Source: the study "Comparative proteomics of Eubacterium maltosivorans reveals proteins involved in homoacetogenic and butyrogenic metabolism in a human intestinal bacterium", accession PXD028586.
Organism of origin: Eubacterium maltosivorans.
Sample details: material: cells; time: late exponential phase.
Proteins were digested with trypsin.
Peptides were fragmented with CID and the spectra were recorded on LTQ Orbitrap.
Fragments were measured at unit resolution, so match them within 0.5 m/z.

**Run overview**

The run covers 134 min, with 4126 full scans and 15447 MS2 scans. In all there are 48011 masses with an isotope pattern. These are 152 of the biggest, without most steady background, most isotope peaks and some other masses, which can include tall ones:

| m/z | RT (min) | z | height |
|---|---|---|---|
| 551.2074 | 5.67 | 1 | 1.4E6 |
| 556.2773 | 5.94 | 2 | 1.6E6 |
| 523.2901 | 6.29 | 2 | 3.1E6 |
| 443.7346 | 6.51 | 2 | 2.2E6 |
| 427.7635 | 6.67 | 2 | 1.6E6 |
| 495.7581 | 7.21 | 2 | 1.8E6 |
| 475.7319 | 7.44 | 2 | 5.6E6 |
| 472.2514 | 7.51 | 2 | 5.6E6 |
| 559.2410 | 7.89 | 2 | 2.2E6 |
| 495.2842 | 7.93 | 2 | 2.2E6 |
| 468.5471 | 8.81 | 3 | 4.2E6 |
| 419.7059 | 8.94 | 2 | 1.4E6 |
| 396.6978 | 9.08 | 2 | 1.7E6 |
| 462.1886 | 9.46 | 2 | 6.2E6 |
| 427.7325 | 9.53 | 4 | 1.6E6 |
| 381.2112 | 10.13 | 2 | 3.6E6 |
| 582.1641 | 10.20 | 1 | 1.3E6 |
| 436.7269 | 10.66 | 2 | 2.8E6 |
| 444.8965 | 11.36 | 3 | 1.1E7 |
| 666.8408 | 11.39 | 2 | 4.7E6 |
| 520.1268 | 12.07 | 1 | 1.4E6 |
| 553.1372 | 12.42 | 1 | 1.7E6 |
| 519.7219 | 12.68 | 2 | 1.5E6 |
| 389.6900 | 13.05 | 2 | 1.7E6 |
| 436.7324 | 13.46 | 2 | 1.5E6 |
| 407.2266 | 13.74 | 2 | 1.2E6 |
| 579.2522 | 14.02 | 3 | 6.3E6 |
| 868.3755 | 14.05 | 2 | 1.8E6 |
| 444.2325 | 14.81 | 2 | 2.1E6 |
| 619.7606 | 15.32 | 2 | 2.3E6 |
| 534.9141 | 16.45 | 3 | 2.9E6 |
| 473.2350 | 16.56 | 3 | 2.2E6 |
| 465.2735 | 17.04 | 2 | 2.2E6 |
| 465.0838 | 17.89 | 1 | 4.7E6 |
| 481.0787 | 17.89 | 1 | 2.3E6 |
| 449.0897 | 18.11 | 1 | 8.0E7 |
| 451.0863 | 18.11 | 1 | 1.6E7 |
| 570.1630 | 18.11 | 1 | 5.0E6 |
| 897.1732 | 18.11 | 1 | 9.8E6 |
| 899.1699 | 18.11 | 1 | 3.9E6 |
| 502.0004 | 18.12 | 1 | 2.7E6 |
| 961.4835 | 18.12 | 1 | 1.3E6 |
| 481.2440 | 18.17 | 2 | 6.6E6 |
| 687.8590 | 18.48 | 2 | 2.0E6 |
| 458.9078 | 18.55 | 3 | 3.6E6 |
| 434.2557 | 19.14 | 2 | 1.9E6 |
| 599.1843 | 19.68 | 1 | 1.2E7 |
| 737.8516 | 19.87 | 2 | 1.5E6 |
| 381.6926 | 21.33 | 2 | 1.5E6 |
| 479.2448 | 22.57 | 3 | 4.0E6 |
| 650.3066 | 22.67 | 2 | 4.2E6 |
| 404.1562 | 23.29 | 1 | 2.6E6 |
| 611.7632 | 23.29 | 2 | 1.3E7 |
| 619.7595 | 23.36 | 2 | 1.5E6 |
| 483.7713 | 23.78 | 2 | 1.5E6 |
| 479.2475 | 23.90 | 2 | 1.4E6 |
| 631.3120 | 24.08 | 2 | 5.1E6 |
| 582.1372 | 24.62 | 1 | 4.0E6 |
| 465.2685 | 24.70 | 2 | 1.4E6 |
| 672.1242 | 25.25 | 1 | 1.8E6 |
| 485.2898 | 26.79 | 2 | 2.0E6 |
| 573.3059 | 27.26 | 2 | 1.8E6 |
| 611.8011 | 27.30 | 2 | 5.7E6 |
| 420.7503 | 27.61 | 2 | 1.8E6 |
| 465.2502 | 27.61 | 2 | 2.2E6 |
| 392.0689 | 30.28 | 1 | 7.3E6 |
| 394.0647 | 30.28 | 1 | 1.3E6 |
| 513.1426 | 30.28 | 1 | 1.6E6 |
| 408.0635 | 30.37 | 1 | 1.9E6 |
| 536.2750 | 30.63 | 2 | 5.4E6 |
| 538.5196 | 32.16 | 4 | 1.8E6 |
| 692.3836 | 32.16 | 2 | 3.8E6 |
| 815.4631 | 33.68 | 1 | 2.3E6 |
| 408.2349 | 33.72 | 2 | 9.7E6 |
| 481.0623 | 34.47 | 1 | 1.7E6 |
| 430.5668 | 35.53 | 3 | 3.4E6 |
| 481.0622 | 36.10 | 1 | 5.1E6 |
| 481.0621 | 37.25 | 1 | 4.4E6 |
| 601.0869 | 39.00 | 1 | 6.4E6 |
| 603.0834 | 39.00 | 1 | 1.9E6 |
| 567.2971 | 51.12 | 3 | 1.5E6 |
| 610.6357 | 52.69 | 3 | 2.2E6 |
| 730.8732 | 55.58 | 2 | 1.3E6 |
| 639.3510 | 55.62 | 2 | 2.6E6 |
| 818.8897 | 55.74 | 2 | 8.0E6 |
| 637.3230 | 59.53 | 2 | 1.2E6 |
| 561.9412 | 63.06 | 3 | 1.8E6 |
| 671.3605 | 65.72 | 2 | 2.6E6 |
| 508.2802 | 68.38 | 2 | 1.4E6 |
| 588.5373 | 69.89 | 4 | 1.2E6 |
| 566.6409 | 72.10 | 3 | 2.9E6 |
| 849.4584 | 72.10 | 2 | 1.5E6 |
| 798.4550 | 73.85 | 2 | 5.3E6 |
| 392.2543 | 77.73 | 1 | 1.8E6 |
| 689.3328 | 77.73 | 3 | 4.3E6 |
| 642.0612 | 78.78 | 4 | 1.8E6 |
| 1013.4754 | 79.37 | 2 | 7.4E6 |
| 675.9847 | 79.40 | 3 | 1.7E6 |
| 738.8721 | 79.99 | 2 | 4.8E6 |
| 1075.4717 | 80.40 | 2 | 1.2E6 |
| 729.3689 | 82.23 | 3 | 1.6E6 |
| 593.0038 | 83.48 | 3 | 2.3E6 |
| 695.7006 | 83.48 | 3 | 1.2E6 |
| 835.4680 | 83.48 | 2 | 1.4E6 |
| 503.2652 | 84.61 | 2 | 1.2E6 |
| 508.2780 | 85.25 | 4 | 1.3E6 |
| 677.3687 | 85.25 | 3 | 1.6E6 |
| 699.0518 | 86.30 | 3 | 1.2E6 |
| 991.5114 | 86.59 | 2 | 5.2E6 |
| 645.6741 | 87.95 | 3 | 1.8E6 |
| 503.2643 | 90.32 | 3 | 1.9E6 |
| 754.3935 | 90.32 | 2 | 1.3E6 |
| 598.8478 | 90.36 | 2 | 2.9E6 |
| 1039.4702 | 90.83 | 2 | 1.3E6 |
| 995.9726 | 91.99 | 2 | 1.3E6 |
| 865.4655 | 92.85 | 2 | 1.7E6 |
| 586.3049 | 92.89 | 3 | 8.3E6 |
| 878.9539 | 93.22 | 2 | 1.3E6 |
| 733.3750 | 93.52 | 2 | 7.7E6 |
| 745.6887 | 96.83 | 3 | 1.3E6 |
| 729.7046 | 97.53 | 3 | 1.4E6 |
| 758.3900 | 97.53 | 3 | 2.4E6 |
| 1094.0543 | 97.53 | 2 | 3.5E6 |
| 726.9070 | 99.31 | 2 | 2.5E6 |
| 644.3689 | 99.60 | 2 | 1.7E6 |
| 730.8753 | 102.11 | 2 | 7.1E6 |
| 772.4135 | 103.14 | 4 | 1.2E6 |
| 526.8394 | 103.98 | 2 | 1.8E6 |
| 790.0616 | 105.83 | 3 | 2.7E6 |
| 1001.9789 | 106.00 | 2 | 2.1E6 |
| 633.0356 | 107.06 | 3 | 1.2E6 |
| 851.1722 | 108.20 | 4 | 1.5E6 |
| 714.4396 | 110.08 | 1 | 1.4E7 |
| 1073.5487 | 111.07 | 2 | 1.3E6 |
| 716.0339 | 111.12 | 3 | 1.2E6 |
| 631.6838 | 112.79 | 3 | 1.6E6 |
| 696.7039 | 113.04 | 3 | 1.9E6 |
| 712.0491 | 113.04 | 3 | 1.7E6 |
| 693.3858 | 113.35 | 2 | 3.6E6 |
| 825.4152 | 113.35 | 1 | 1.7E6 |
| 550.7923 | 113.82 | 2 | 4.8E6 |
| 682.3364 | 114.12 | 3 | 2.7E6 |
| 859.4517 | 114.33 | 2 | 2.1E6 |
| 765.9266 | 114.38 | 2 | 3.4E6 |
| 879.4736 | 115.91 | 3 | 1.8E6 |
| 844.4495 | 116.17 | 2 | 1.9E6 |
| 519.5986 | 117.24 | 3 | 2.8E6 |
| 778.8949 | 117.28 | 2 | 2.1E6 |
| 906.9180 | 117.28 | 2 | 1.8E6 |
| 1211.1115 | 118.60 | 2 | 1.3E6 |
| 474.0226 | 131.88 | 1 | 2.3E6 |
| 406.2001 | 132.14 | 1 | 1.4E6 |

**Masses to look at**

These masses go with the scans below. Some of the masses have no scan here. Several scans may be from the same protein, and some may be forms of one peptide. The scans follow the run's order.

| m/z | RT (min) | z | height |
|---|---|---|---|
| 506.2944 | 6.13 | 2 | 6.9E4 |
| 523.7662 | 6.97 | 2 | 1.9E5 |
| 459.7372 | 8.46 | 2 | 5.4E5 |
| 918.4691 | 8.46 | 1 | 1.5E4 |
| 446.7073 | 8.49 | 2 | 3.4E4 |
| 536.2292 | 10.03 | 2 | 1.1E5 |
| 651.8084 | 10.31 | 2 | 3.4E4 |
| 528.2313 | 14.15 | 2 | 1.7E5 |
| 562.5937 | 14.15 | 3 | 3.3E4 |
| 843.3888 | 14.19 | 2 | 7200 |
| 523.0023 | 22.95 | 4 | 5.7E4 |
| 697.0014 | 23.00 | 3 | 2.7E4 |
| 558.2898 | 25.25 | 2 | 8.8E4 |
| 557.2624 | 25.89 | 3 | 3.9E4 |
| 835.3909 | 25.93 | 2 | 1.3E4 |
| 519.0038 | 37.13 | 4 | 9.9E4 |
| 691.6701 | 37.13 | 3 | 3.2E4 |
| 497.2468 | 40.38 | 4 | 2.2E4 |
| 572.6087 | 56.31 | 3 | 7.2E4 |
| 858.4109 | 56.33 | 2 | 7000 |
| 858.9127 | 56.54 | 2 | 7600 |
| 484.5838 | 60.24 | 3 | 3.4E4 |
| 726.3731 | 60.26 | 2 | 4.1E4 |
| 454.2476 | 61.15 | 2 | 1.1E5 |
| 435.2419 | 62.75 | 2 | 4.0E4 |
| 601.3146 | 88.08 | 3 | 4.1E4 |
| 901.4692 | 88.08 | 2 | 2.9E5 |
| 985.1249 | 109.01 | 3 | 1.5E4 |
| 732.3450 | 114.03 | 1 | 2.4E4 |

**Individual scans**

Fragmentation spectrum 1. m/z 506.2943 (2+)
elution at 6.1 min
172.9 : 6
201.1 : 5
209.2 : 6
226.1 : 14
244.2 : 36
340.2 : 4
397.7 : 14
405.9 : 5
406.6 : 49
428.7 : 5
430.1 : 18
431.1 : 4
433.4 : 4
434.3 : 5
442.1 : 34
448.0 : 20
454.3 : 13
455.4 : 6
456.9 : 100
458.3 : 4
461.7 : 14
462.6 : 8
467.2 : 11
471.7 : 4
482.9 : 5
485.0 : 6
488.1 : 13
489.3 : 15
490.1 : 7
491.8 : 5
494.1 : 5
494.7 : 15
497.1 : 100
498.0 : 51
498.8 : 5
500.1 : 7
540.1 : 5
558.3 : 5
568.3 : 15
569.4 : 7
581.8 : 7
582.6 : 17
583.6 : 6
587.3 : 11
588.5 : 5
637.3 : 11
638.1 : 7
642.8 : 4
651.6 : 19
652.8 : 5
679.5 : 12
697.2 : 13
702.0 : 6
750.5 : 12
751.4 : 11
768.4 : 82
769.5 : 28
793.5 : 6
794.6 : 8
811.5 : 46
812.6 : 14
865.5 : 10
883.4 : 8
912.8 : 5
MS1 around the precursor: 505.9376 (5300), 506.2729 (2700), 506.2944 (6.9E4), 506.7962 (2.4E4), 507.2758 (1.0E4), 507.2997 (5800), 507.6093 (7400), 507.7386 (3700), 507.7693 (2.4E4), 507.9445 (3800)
First choice: VTNDKPIPK (almost certain)
Interpreted peaks:
* 201.1 = b2
* 226.1 = y2-H2O
* 244.2 = y2
* 406.6 = y7++
* 430.1 = b4
* 431.1 = b4 13C
* 454.3 = y4
* 455.4 = y4 13C
* 456.9 = y8++
* 497.1 = parent-H2O++
* 558.3 = b5
* 582.6 = y5
* 583.6 = y5 13C
* 637.3 = b6-H2O
* 679.5 = y6-H2O
* 697.2 = y6
* 750.5 = b7-H2O
* 768.4 = b7
* 769.5 = b7 13C
* 793.5 = y7-H2O
* 811.5 = y7
* 812.6 = y7 13C
* 865.5 = b8

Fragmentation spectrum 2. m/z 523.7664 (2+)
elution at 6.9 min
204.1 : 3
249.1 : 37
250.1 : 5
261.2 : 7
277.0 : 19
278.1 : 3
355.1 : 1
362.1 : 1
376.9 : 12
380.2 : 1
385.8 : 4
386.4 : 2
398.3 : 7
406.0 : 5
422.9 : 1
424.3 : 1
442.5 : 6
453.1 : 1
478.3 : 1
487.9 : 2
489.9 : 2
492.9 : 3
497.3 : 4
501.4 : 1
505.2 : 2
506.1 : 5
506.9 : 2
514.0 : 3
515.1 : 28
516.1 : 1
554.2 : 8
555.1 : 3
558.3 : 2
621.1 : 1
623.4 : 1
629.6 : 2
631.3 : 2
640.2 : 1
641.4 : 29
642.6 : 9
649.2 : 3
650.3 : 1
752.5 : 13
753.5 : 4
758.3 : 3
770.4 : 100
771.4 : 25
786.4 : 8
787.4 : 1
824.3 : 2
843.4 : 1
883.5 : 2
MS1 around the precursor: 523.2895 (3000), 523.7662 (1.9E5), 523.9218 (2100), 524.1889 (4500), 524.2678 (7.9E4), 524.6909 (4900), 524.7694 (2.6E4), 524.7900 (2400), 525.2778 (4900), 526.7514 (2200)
First choice: YIESGVHGGK (almost certain)
Interpreted peaks:
* 204.1 = y2
* 249.1 = a2
* 261.2 = y3
* 277.0 = b2
* 376.9 = y8-H2O++
* 385.8 = y8++
* 398.3 = y4
* 497.3 = y5
* 515.1 = parent-H2O++
* 554.2 = y6
* 555.1 = y6 13C
* 641.4 = y7
* 649.2 = b6
* 650.3 = b6 13C
* 752.5 = y8-H2O
* 770.4 = y8
* 771.4 = y8 13C
* 786.4 = b7
* 787.4 = b7 13C
* 883.5 = y9

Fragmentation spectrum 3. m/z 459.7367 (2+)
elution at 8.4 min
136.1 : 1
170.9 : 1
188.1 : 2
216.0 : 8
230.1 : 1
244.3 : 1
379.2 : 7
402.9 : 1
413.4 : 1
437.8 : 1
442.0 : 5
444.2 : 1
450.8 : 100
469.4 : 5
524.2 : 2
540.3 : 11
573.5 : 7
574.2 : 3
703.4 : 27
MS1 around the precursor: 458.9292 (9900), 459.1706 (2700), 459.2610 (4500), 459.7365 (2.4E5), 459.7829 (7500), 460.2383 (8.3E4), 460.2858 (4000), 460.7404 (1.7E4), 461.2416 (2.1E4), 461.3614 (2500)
First choice: NTYAPQPK (almost certain)
Interpreted peaks:
* 136.1 = immonium Y
* 188.1 = a2
* 216.0 = b2
* 379.2 = b3
* 450.8 = parent-H2O++
* 469.4 = y4
* 540.3 = y5
* 703.4 = y6

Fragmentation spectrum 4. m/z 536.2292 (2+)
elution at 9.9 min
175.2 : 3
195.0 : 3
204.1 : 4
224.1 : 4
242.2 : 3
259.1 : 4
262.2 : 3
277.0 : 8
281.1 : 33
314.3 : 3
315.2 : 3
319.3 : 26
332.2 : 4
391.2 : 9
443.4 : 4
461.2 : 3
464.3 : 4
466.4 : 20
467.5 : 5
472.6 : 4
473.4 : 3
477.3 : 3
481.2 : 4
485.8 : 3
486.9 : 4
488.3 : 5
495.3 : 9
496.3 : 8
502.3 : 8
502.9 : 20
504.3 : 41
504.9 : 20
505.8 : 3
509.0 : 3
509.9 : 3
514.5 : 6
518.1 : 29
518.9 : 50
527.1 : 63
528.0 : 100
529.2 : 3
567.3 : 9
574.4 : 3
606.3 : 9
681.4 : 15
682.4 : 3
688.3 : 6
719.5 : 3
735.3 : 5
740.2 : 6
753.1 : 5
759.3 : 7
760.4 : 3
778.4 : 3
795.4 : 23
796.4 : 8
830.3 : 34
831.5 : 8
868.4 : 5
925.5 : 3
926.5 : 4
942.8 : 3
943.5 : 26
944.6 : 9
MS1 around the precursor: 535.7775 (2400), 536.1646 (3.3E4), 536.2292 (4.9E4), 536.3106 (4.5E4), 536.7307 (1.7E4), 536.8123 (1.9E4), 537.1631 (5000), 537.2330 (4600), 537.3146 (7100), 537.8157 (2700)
First choice: M[Oxidation]ENNTFGSR (almost certain)
Interpreted peaks:
* 175.2 = y1
* 259.1 = b2-H2O
* 262.2 = y2
* 319.3 = y3
* 391.2 = b3
* 466.4 = y4
* 467.5 = y4 13C
* 477.3 = a4
* 488.3 = b4-NH3
* 527.1 = parent-H2O++
* 567.3 = y5
* 606.3 = b5
* 681.4 = y6
* 682.4 = y6 13C
* 735.3 = b6-H2O
* 778.4 = y7-NH3
* 795.4 = y7
* 796.4 = y7 13C

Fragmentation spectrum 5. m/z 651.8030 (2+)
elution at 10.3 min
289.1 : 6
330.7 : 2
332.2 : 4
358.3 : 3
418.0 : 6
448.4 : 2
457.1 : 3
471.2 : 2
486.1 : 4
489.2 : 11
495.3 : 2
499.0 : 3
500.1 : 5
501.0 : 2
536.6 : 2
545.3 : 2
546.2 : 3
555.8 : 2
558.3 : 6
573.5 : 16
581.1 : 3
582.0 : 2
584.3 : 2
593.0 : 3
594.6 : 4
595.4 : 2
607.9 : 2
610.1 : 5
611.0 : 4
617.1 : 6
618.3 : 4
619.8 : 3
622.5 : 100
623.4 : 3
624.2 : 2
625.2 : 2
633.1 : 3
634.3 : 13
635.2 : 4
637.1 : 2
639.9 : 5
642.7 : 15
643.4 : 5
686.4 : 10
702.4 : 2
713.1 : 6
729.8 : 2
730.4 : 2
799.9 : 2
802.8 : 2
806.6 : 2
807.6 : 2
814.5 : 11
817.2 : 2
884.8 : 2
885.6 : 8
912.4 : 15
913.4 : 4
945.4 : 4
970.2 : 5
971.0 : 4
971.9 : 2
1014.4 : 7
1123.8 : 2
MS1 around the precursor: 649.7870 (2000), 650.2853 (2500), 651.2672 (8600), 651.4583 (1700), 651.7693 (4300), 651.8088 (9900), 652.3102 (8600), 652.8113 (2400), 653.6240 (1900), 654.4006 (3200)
First choice: NC[Propionamide]EAGAISQNPK (highly likely)
Interpreted peaks:
* 289.1 = b2
* 358.3 = y3
* 418.0 = b3
* 471.2 = b4-H2O
* 489.2 = b4
* 546.2 = b5
* 573.5 = y5
* 617.1 = b6
* 642.7 = parent-H2O++
* 686.4 = y6
* 814.5 = y8
* 817.2 = b8
* 885.6 = y9
* 945.4 = b9
* 1014.4 = y10

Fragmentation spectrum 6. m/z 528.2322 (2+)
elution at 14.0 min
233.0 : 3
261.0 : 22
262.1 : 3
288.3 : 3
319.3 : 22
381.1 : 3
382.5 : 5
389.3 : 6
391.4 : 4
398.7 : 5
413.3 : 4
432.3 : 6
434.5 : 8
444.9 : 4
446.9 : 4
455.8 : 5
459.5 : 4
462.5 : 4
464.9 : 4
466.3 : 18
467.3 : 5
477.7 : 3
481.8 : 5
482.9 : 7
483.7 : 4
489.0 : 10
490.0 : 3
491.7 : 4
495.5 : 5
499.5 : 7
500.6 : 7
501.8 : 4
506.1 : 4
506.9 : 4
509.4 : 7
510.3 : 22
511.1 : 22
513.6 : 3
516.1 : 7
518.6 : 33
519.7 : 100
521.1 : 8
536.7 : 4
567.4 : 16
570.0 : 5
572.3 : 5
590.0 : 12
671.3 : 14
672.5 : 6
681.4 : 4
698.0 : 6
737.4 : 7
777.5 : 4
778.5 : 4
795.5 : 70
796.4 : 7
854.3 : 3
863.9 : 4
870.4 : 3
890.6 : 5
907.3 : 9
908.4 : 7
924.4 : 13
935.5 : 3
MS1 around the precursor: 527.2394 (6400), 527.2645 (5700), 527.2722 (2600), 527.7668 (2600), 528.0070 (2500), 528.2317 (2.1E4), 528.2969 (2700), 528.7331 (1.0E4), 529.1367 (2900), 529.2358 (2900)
Against scan 4, this peptide measures about 15.99 Da lighter. The peaks in common include scan 4's y3, y4, y5, y6 and y7.
First choice: MENNTFGSR (almost certain)
Interpreted peaks:
* 319.3 = y3
* 466.3 = y4
* 467.3 = y4 13C
* 519.7 = parent-H2O++
* 567.4 = y5
* 572.3 = b5-H2O
* 681.4 = y6
* 737.4 = b6
* 795.5 = y7
* 796.4 = y7 13C
* 924.4 = y8

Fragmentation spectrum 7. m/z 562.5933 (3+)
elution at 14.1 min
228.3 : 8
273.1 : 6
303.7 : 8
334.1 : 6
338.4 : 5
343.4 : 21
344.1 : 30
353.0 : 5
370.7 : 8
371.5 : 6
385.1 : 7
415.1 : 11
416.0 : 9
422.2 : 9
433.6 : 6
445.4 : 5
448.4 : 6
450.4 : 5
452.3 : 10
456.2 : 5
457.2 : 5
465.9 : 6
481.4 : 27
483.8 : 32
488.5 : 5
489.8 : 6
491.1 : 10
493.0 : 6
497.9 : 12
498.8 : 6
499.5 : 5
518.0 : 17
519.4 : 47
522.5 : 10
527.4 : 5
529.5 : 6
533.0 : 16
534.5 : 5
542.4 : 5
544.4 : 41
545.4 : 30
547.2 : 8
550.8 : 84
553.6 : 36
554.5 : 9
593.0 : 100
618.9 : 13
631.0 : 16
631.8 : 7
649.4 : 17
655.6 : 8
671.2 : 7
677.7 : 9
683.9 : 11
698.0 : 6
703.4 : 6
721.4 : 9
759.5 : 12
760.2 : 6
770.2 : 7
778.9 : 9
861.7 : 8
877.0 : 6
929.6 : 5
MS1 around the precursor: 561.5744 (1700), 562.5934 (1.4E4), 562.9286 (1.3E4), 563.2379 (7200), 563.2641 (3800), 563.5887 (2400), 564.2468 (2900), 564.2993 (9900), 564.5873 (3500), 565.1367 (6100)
First choice: EDSGIM[Oxidation]AGTSKPDYAK (highly likely)
Interpreted peaks:
* 452.3 = y13+++
* 481.4 = y14+++
* 483.8 = y9++
* 519.4 = y10++
* 593.0 = y11++
* 649.4 = y12++ or b6
* 677.7 = y13++
* 703.4 = y6-H2O
* 721.4 = y6 or y14++
* 778.9 = y15++

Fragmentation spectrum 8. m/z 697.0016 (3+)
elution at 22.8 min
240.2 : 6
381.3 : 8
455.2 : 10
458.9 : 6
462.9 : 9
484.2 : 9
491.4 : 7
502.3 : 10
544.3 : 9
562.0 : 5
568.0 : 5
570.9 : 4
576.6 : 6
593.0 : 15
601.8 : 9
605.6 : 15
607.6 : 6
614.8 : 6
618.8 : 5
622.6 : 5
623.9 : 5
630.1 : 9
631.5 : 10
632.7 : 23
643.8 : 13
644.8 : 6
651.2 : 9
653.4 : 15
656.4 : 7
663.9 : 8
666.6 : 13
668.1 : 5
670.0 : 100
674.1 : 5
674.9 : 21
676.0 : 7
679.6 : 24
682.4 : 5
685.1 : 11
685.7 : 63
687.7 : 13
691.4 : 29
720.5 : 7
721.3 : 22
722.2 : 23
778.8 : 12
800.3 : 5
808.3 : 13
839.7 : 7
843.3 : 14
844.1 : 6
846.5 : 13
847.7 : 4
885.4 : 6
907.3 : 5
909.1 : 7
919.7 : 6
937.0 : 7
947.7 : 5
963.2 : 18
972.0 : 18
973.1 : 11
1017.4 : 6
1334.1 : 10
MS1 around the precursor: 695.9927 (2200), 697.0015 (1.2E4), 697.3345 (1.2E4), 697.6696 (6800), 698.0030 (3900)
First choice: QFKEDSGIM[Oxidation]AGTSKPDYAK (almost certain)
Interpreted peaks:
* 455.2 = y8++
* 484.2 = y9++
* 593.0 = y11++ or y5
* 605.6 = y17+++
* 630.1 = b5-H2O
* 632.7 = b12-NH3++ or b12-H2O++
* 685.1 = b13++
* 721.3 = y6 or y14++
* 778.8 = y15++
* 808.3 = y7
* 843.3 = y16++
* 907.3 = y17++
* 972.0 = b18++ or y18-H2O++

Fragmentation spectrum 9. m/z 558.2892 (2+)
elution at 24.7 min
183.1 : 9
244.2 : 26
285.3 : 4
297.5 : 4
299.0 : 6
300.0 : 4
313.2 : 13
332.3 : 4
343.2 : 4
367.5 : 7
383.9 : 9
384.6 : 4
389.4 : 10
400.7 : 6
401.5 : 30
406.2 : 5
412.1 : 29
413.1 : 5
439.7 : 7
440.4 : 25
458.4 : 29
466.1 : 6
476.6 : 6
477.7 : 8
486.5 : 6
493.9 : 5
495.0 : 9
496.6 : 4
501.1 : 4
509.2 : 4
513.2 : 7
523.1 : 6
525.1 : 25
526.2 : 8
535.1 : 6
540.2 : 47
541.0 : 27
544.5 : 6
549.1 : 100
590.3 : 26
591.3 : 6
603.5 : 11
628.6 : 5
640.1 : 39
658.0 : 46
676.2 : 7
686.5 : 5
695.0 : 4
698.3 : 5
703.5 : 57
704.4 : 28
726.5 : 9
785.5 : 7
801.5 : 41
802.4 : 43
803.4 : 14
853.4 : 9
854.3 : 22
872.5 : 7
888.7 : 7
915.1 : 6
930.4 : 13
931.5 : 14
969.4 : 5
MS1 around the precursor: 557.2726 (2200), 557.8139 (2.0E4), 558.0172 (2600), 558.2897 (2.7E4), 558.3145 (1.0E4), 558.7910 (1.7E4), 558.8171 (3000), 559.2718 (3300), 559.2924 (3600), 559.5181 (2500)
First choice: EANPTYPVPK (almost certain)
Interpreted peaks:
* 183.1 = b2-H2O
* 244.2 = y2
* 343.2 = y3
* 401.5 = y7++
* 412.1 = b4
* 413.1 = b4 13C
* 440.4 = y4
* 458.4 = y8++
* 493.9 = y9++
* 513.2 = b5
* 549.1 = parent-H2O++
* 603.5 = y5
* 676.2 = b6
* 686.5 = y6-H2O
* 704.4 = y6
* 801.5 = y7
* 872.5 = b8

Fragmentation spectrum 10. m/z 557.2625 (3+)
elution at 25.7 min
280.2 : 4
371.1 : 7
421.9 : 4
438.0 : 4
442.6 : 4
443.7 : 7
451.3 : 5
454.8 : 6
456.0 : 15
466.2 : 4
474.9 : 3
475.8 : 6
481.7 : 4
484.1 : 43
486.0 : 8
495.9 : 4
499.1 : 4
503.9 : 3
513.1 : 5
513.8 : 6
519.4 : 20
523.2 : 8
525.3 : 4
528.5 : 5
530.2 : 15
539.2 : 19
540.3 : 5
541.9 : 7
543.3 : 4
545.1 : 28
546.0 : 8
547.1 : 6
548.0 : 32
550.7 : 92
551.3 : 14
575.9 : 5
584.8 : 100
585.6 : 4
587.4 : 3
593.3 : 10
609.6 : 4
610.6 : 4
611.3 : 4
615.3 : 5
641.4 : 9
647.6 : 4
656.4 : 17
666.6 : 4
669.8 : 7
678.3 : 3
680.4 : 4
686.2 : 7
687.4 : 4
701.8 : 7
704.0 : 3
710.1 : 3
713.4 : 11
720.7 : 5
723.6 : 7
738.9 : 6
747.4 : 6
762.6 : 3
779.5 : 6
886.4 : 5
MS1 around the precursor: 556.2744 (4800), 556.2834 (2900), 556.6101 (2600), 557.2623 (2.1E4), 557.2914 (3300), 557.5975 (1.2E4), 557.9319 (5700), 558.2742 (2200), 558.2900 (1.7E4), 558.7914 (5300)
Compared with scan 7, the neutral mass is about 15.99 Da lighter. The peaks in common include scan 7's y9++ and y10++. Moved by the same mass, divided by the ion's charge: that scan's y11++ to 584.8.
First choice: EDSGIMAGTSKPDYAK (almost certain)
Interpreted peaks:
* 484.1 = y9++
* 519.4 = y10++
* 530.2 = b11-H2O++
* 539.2 = b11++
* 551.3 = parent-H2O+++
* 584.8 = y11++
* 593.3 = y5
* 641.4 = y12++
* 713.4 = y14++

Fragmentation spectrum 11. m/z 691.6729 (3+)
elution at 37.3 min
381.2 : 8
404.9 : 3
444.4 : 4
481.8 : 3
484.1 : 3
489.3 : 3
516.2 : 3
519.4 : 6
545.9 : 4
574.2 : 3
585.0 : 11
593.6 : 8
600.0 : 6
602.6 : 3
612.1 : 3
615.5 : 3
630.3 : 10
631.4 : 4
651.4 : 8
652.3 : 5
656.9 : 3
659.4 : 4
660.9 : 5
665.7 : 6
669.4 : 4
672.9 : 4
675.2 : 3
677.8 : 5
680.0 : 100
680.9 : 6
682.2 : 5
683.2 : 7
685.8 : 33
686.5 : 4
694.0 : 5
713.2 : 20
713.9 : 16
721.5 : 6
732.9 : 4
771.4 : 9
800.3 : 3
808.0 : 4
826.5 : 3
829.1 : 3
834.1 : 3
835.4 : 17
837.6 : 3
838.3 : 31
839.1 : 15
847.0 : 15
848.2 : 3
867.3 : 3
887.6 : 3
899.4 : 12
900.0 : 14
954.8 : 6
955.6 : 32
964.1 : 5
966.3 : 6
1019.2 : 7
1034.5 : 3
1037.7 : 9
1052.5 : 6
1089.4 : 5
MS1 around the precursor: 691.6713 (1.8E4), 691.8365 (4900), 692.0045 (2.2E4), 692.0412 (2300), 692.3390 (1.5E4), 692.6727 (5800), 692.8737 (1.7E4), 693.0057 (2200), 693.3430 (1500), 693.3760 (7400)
First choice: QFKEDSGIMAGTSKPDYAK (almost certain)
Interpreted peaks:
* 381.2 = y3
* 585.0 = y11++
* 630.3 = b5-H2O
* 685.8 = parent-H2O+++
* 713.2 = y14++
* 721.5 = y6
* 835.4 = y16++
* 838.3 = b16-H2O++ or b16-NH3++
* 847.0 = b16++
* 899.4 = y17++
* 1037.7 = y10

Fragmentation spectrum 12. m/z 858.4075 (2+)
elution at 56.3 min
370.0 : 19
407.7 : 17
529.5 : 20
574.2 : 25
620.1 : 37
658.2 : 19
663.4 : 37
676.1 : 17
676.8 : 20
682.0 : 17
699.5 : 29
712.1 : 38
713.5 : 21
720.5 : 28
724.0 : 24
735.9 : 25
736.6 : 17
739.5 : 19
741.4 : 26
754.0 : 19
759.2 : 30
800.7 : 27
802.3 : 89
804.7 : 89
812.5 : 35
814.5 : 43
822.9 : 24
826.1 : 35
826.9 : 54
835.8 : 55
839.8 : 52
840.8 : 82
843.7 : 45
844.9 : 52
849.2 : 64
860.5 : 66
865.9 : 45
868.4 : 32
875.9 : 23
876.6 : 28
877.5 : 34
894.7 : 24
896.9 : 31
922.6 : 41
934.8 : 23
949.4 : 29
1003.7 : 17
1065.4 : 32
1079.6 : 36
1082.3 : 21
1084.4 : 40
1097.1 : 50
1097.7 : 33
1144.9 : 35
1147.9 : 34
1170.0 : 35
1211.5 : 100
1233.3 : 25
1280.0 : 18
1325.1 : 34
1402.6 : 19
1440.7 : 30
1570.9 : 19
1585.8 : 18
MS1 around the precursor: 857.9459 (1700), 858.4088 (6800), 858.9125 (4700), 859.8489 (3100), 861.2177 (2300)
First choice: IYDIDYETAAREEK (almost certain)
Interpreted peaks:
* 620.1 = b5
* 720.5 = y12++
* 802.3 = y13++
* 804.7 = y7
* 849.2 = parent-H2O++
* 1084.4 = b9
* 1211.5 = y10
* 1440.7 = b12

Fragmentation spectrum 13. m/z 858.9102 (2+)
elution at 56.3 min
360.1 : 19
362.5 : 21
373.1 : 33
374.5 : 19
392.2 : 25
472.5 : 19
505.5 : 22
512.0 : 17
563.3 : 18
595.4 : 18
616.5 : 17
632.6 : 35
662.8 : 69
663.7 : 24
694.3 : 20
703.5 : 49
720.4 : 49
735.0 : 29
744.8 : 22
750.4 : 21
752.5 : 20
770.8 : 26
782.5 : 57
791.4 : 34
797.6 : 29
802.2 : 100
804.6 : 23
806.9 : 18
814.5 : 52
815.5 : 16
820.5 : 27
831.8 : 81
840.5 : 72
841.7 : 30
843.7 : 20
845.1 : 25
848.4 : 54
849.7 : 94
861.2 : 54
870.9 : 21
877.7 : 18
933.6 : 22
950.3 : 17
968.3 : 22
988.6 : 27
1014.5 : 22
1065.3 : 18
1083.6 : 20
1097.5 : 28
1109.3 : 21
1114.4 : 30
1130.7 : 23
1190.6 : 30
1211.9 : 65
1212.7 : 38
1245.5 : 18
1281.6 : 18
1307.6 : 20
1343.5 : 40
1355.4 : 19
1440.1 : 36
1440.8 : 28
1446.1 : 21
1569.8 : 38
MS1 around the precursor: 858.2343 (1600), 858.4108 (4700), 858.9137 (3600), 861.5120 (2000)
First choice: IYDIDYETAAREEK picked at isotope +1 (almost certain)
Interpreted peaks:
* 374.5 = b3-H2O
* 392.2 = b3
* 505.5 = b4
* 632.6 = y5
* 703.5 = y6
* 720.4 = y12++
* 802.2 = y13++
* 804.6 = y7
* 849.7 = parent-H2O++
* 933.6 = y8
* 1211.9 = y10
* 1212.7 = y10 13C
* 1440.1 = y12
* 1440.8 = b12
* 1569.8 = b13

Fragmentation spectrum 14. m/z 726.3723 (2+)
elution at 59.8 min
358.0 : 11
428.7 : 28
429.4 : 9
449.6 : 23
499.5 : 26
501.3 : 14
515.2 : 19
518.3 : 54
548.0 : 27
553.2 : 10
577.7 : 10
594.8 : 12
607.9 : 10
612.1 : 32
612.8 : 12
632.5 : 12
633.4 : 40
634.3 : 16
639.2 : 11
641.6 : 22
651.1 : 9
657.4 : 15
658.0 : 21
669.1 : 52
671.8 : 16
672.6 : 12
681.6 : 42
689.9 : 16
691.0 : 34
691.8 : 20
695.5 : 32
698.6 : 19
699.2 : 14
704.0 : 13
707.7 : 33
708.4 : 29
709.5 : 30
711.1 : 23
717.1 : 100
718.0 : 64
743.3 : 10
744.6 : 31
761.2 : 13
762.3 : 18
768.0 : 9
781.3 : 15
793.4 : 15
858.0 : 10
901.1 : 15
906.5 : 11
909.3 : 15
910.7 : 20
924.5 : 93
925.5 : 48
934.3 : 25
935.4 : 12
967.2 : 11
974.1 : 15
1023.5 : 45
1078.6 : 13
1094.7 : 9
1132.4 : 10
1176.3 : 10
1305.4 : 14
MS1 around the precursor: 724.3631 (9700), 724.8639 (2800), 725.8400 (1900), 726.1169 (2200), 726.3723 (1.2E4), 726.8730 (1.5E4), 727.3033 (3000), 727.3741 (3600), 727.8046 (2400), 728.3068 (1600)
First choice: DLEAVYKDGSNLK (almost certain)
Interpreted peaks:
* 358.0 = b3
* 429.4 = b4
* 501.3 = y5-NH3
* 518.3 = y5
* 548.0 = y10++
* 612.1 = y11++
* 633.4 = y6
* 634.3 = y6 13C
* 669.1 = y12++
* 717.1 = parent-H2O++
* 761.2 = y7
* 906.5 = y8-H2O or a8
* 924.5 = y8
* 925.5 = y8 13C
* 934.3 = b8
* 935.4 = b8 13C
* 1023.5 = y9
* 1078.6 = b10
* 1094.7 = y10
* 1305.4 = b12

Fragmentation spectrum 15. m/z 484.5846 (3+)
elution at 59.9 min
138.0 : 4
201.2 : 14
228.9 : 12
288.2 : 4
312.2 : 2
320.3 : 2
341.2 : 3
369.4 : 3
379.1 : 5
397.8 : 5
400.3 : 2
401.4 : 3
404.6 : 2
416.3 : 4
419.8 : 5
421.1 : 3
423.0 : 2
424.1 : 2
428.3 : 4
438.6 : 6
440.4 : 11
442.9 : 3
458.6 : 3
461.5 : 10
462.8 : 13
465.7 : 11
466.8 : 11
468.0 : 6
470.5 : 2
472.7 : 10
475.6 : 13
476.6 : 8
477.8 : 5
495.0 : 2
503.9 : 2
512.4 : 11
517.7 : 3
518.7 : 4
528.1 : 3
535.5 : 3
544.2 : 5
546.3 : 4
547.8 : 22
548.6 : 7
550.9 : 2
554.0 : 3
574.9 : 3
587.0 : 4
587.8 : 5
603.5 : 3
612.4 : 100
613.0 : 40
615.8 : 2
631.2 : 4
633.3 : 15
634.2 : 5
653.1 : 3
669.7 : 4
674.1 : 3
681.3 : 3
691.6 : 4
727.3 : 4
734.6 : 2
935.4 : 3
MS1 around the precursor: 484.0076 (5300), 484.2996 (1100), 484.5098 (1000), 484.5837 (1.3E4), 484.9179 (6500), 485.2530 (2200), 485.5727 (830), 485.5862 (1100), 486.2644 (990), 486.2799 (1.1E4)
Same neutral mass as scan 14, at another charge and at about the same time. Recurring here: scan 14's y6, y10++ and y11++.
First choice: DLEAVYKDGSNLK (almost certain)
Interpreted peaks:
* 201.2 = a2
* 228.9 = b2
* 440.4 = y12-H2O+++
* 461.5 = y4
* 462.8 = y8++
* 512.4 = y9++
* 547.8 = y10++
* 612.4 = y11++
* 633.3 = y6
* 634.2 = y6 13C

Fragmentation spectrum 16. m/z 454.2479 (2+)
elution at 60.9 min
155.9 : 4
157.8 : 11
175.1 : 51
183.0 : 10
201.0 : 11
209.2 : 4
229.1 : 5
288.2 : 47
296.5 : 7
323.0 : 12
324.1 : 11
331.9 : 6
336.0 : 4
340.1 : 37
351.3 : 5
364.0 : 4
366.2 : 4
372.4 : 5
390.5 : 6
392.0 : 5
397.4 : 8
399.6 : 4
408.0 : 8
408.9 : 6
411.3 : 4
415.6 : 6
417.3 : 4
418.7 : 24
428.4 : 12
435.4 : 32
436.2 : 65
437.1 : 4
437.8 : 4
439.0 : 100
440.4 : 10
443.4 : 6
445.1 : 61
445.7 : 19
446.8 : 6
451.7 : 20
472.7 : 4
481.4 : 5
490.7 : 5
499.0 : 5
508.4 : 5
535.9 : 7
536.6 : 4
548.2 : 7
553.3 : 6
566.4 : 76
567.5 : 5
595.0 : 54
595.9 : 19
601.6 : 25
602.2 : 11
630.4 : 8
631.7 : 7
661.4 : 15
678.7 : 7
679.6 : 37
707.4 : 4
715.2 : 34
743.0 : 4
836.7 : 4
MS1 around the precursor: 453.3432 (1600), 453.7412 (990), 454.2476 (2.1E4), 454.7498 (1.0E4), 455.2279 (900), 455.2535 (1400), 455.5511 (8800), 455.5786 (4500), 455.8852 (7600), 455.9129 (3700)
First choice: EVLDYIR (almost certain)
Interpreted peaks:
* 175.1 = y1
* 288.2 = y2
* 445.1 = parent-H2O++
* 451.7 = y3
* 566.4 = y4
* 567.5 = y4 13C
* 602.2 = b5-H2O
* 661.4 = y5-H2O
* 679.6 = y5

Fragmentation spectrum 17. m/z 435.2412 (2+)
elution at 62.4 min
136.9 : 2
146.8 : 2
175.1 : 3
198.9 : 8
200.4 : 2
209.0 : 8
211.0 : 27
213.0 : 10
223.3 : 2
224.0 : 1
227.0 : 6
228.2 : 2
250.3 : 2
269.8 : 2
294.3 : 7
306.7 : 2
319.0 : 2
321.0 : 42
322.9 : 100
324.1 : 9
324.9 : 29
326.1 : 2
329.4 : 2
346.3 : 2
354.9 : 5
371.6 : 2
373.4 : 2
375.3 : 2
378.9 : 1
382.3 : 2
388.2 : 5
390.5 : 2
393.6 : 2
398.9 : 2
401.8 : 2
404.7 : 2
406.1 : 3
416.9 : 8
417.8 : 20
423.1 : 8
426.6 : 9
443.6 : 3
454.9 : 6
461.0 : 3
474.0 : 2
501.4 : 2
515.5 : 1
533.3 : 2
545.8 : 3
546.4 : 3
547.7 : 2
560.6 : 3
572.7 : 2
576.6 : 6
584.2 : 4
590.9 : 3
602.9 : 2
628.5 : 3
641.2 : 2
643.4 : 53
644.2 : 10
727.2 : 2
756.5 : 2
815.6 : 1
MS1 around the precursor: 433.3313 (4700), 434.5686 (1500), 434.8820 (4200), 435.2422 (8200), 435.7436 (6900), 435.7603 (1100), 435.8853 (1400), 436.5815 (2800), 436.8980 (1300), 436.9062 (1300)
First choice: ILAYDFK (almost certain)
Interpreted peaks:
* 294.3 = y2
* 426.6 = parent-H2O++
* 643.4 = y5
* 644.2 = y5 13C
* 756.5 = y6

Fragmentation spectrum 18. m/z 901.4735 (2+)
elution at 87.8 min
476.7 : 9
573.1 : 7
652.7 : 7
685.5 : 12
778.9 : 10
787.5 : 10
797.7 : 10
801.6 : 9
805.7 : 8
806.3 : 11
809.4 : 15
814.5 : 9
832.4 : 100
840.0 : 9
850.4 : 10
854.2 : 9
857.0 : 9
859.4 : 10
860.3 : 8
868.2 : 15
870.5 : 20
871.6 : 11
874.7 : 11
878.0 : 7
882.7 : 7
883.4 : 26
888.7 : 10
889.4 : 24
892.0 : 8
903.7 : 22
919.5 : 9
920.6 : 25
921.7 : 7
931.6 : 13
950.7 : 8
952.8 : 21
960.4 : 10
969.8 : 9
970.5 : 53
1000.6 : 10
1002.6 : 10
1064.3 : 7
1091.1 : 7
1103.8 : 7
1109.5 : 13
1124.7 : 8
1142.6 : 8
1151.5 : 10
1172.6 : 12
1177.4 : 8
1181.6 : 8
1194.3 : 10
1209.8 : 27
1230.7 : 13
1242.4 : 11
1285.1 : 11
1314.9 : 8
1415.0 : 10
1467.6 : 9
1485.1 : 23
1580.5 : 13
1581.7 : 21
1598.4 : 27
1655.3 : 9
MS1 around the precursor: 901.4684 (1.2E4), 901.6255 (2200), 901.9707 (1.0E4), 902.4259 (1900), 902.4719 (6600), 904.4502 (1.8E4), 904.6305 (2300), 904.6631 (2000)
First choice: NITDQLDAVGNTTAAIGK (almost certain)
Interpreted peaks:
* 685.5 = b6
* 832.4 = y9
* 854.2 = b8-NH3
* 931.6 = y10
* 970.5 = b9
* 1002.6 = y11
* 1230.7 = y13
* 1467.6 = b15-H2O
* 1581.7 = b16-NH3

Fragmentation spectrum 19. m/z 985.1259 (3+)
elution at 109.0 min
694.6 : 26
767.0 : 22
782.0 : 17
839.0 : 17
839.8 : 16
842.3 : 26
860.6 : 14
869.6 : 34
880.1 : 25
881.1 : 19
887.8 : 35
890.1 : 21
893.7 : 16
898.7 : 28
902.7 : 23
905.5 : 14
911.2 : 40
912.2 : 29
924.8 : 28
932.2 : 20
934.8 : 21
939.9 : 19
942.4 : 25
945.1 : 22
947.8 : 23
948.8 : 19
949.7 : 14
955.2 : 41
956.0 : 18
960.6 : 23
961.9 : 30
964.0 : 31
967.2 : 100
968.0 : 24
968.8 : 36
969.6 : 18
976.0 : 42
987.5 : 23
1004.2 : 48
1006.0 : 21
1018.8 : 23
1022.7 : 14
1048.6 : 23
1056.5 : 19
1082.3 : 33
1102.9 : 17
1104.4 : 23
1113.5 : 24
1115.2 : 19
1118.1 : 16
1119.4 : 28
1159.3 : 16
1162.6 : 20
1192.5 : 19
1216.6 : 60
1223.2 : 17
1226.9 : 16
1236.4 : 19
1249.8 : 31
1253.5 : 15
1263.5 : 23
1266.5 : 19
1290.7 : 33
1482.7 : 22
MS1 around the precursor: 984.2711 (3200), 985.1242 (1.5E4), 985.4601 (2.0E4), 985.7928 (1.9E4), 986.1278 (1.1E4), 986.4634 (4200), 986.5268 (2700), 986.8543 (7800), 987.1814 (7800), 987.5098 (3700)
First choice: QVSVSTSMEKDESDTITPILNWDDDK (less likely)
Interpreted peaks:
* 869.6 = b16++
* 905.5 = y7
* 911.2 = b17-H2O++
* 968.8 = b18++
* 1192.5 = b11
* 1216.6 = y10
* 1226.9 = y21++

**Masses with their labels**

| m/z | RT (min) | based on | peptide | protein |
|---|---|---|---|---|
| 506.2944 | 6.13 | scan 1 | VTNDKPIPK | Alcohol dehydrogenase (A0A4P9C3V7) |
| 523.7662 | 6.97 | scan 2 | YIESGVHGGK | hppA |
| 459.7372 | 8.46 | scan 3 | NTYAPQPK | sepF |
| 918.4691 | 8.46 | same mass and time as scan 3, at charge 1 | NTYAPQPK | sepF |
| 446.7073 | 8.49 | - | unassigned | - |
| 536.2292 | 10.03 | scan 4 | M[Oxidation]ENNTFGSR | Helix-turn-helix domain-containing protein (A0A4P9CC36) |
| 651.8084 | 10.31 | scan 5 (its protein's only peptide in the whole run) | NC[Propionamide]EAGAISQNPK | 4Fe-4S dicluster domain-containing protein (A0A4P9CC56) (rests on one peptide) |
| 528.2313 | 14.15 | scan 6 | MENNTFGSR | Helix-turn-helix domain-containing protein (A0A4P9CC36) |
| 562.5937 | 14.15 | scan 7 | EDSGIM[Oxidation]AGTSKPDYAK | hppA |
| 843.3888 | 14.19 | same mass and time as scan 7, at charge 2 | EDSGIM[Oxidation]AGTSKPDYAK | hppA |
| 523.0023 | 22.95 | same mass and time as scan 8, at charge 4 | QFKEDSGIM[Oxidation]AGTSKPDYAK | hppA |
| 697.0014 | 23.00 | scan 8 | QFKEDSGIM[Oxidation]AGTSKPDYAK | hppA |
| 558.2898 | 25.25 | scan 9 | EANPTYPVPK | Alcohol dehydrogenase (A0A4P9C3V7) |
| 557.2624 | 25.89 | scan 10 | EDSGIMAGTSKPDYAK | hppA |
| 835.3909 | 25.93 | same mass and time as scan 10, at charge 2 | EDSGIMAGTSKPDYAK | hppA |
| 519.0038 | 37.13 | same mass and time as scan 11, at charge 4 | QFKEDSGIMAGTSKPDYAK | hppA |
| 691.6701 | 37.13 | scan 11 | QFKEDSGIMAGTSKPDYAK | hppA |
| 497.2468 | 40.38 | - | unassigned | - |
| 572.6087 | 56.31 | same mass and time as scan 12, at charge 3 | IYDIDYETAAREEK | Adenylosuccinate lyase (A0A4P9C7A2) |
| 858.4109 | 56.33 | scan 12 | IYDIDYETAAREEK | Adenylosuccinate lyase (A0A4P9C7A2) |
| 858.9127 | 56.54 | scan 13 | IYDIDYETAAREEK picked at isotope +1 | Adenylosuccinate lyase (A0A4P9C7A2) |
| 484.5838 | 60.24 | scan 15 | DLEAVYKDGSNLK | Alcohol dehydrogenase (A0A4P9C3V7) |
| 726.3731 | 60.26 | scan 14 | DLEAVYKDGSNLK | Alcohol dehydrogenase (A0A4P9C3V7) |
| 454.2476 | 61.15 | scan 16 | EVLDYIR | Helix-turn-helix domain-containing protein (A0A4P9CC36) |
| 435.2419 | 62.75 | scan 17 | ILAYDFK | galU |
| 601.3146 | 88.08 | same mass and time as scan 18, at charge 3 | NITDQLDAVGNTTAAIGK | hppA |
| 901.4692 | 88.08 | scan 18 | NITDQLDAVGNTTAAIGK | hppA |
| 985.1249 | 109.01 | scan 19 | QVSVSTSMEKDESDTITPILNWDDDK (only a guess) | sepF, if the peptide is right |
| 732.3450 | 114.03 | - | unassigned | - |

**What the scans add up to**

- Scans 1, 9, 14 and 15: 3 peptides of Alcohol dehydrogenase (CPZ25_001295, A0A4P9C3V7). These scans cover residues 128-136, 243-255 and 375-384 of its 405 residues.
- Scans 2, 7, 8, 10, 11 and 18: 4 peptides of Putative K(+)-stimulated pyrophosphate-energized sodium pump (hppA, A0A4P9CB28). These scans cover residues 428-445, 515-533 and 600-609 of its 656 residues.
- Scans 4, 6 and 16: 2 peptides of Helix-turn-helix domain-containing protein (CPZ25_018555, A0A4P9CC36). These scans cover residues 17-25 and 129-135 of its 139 residues.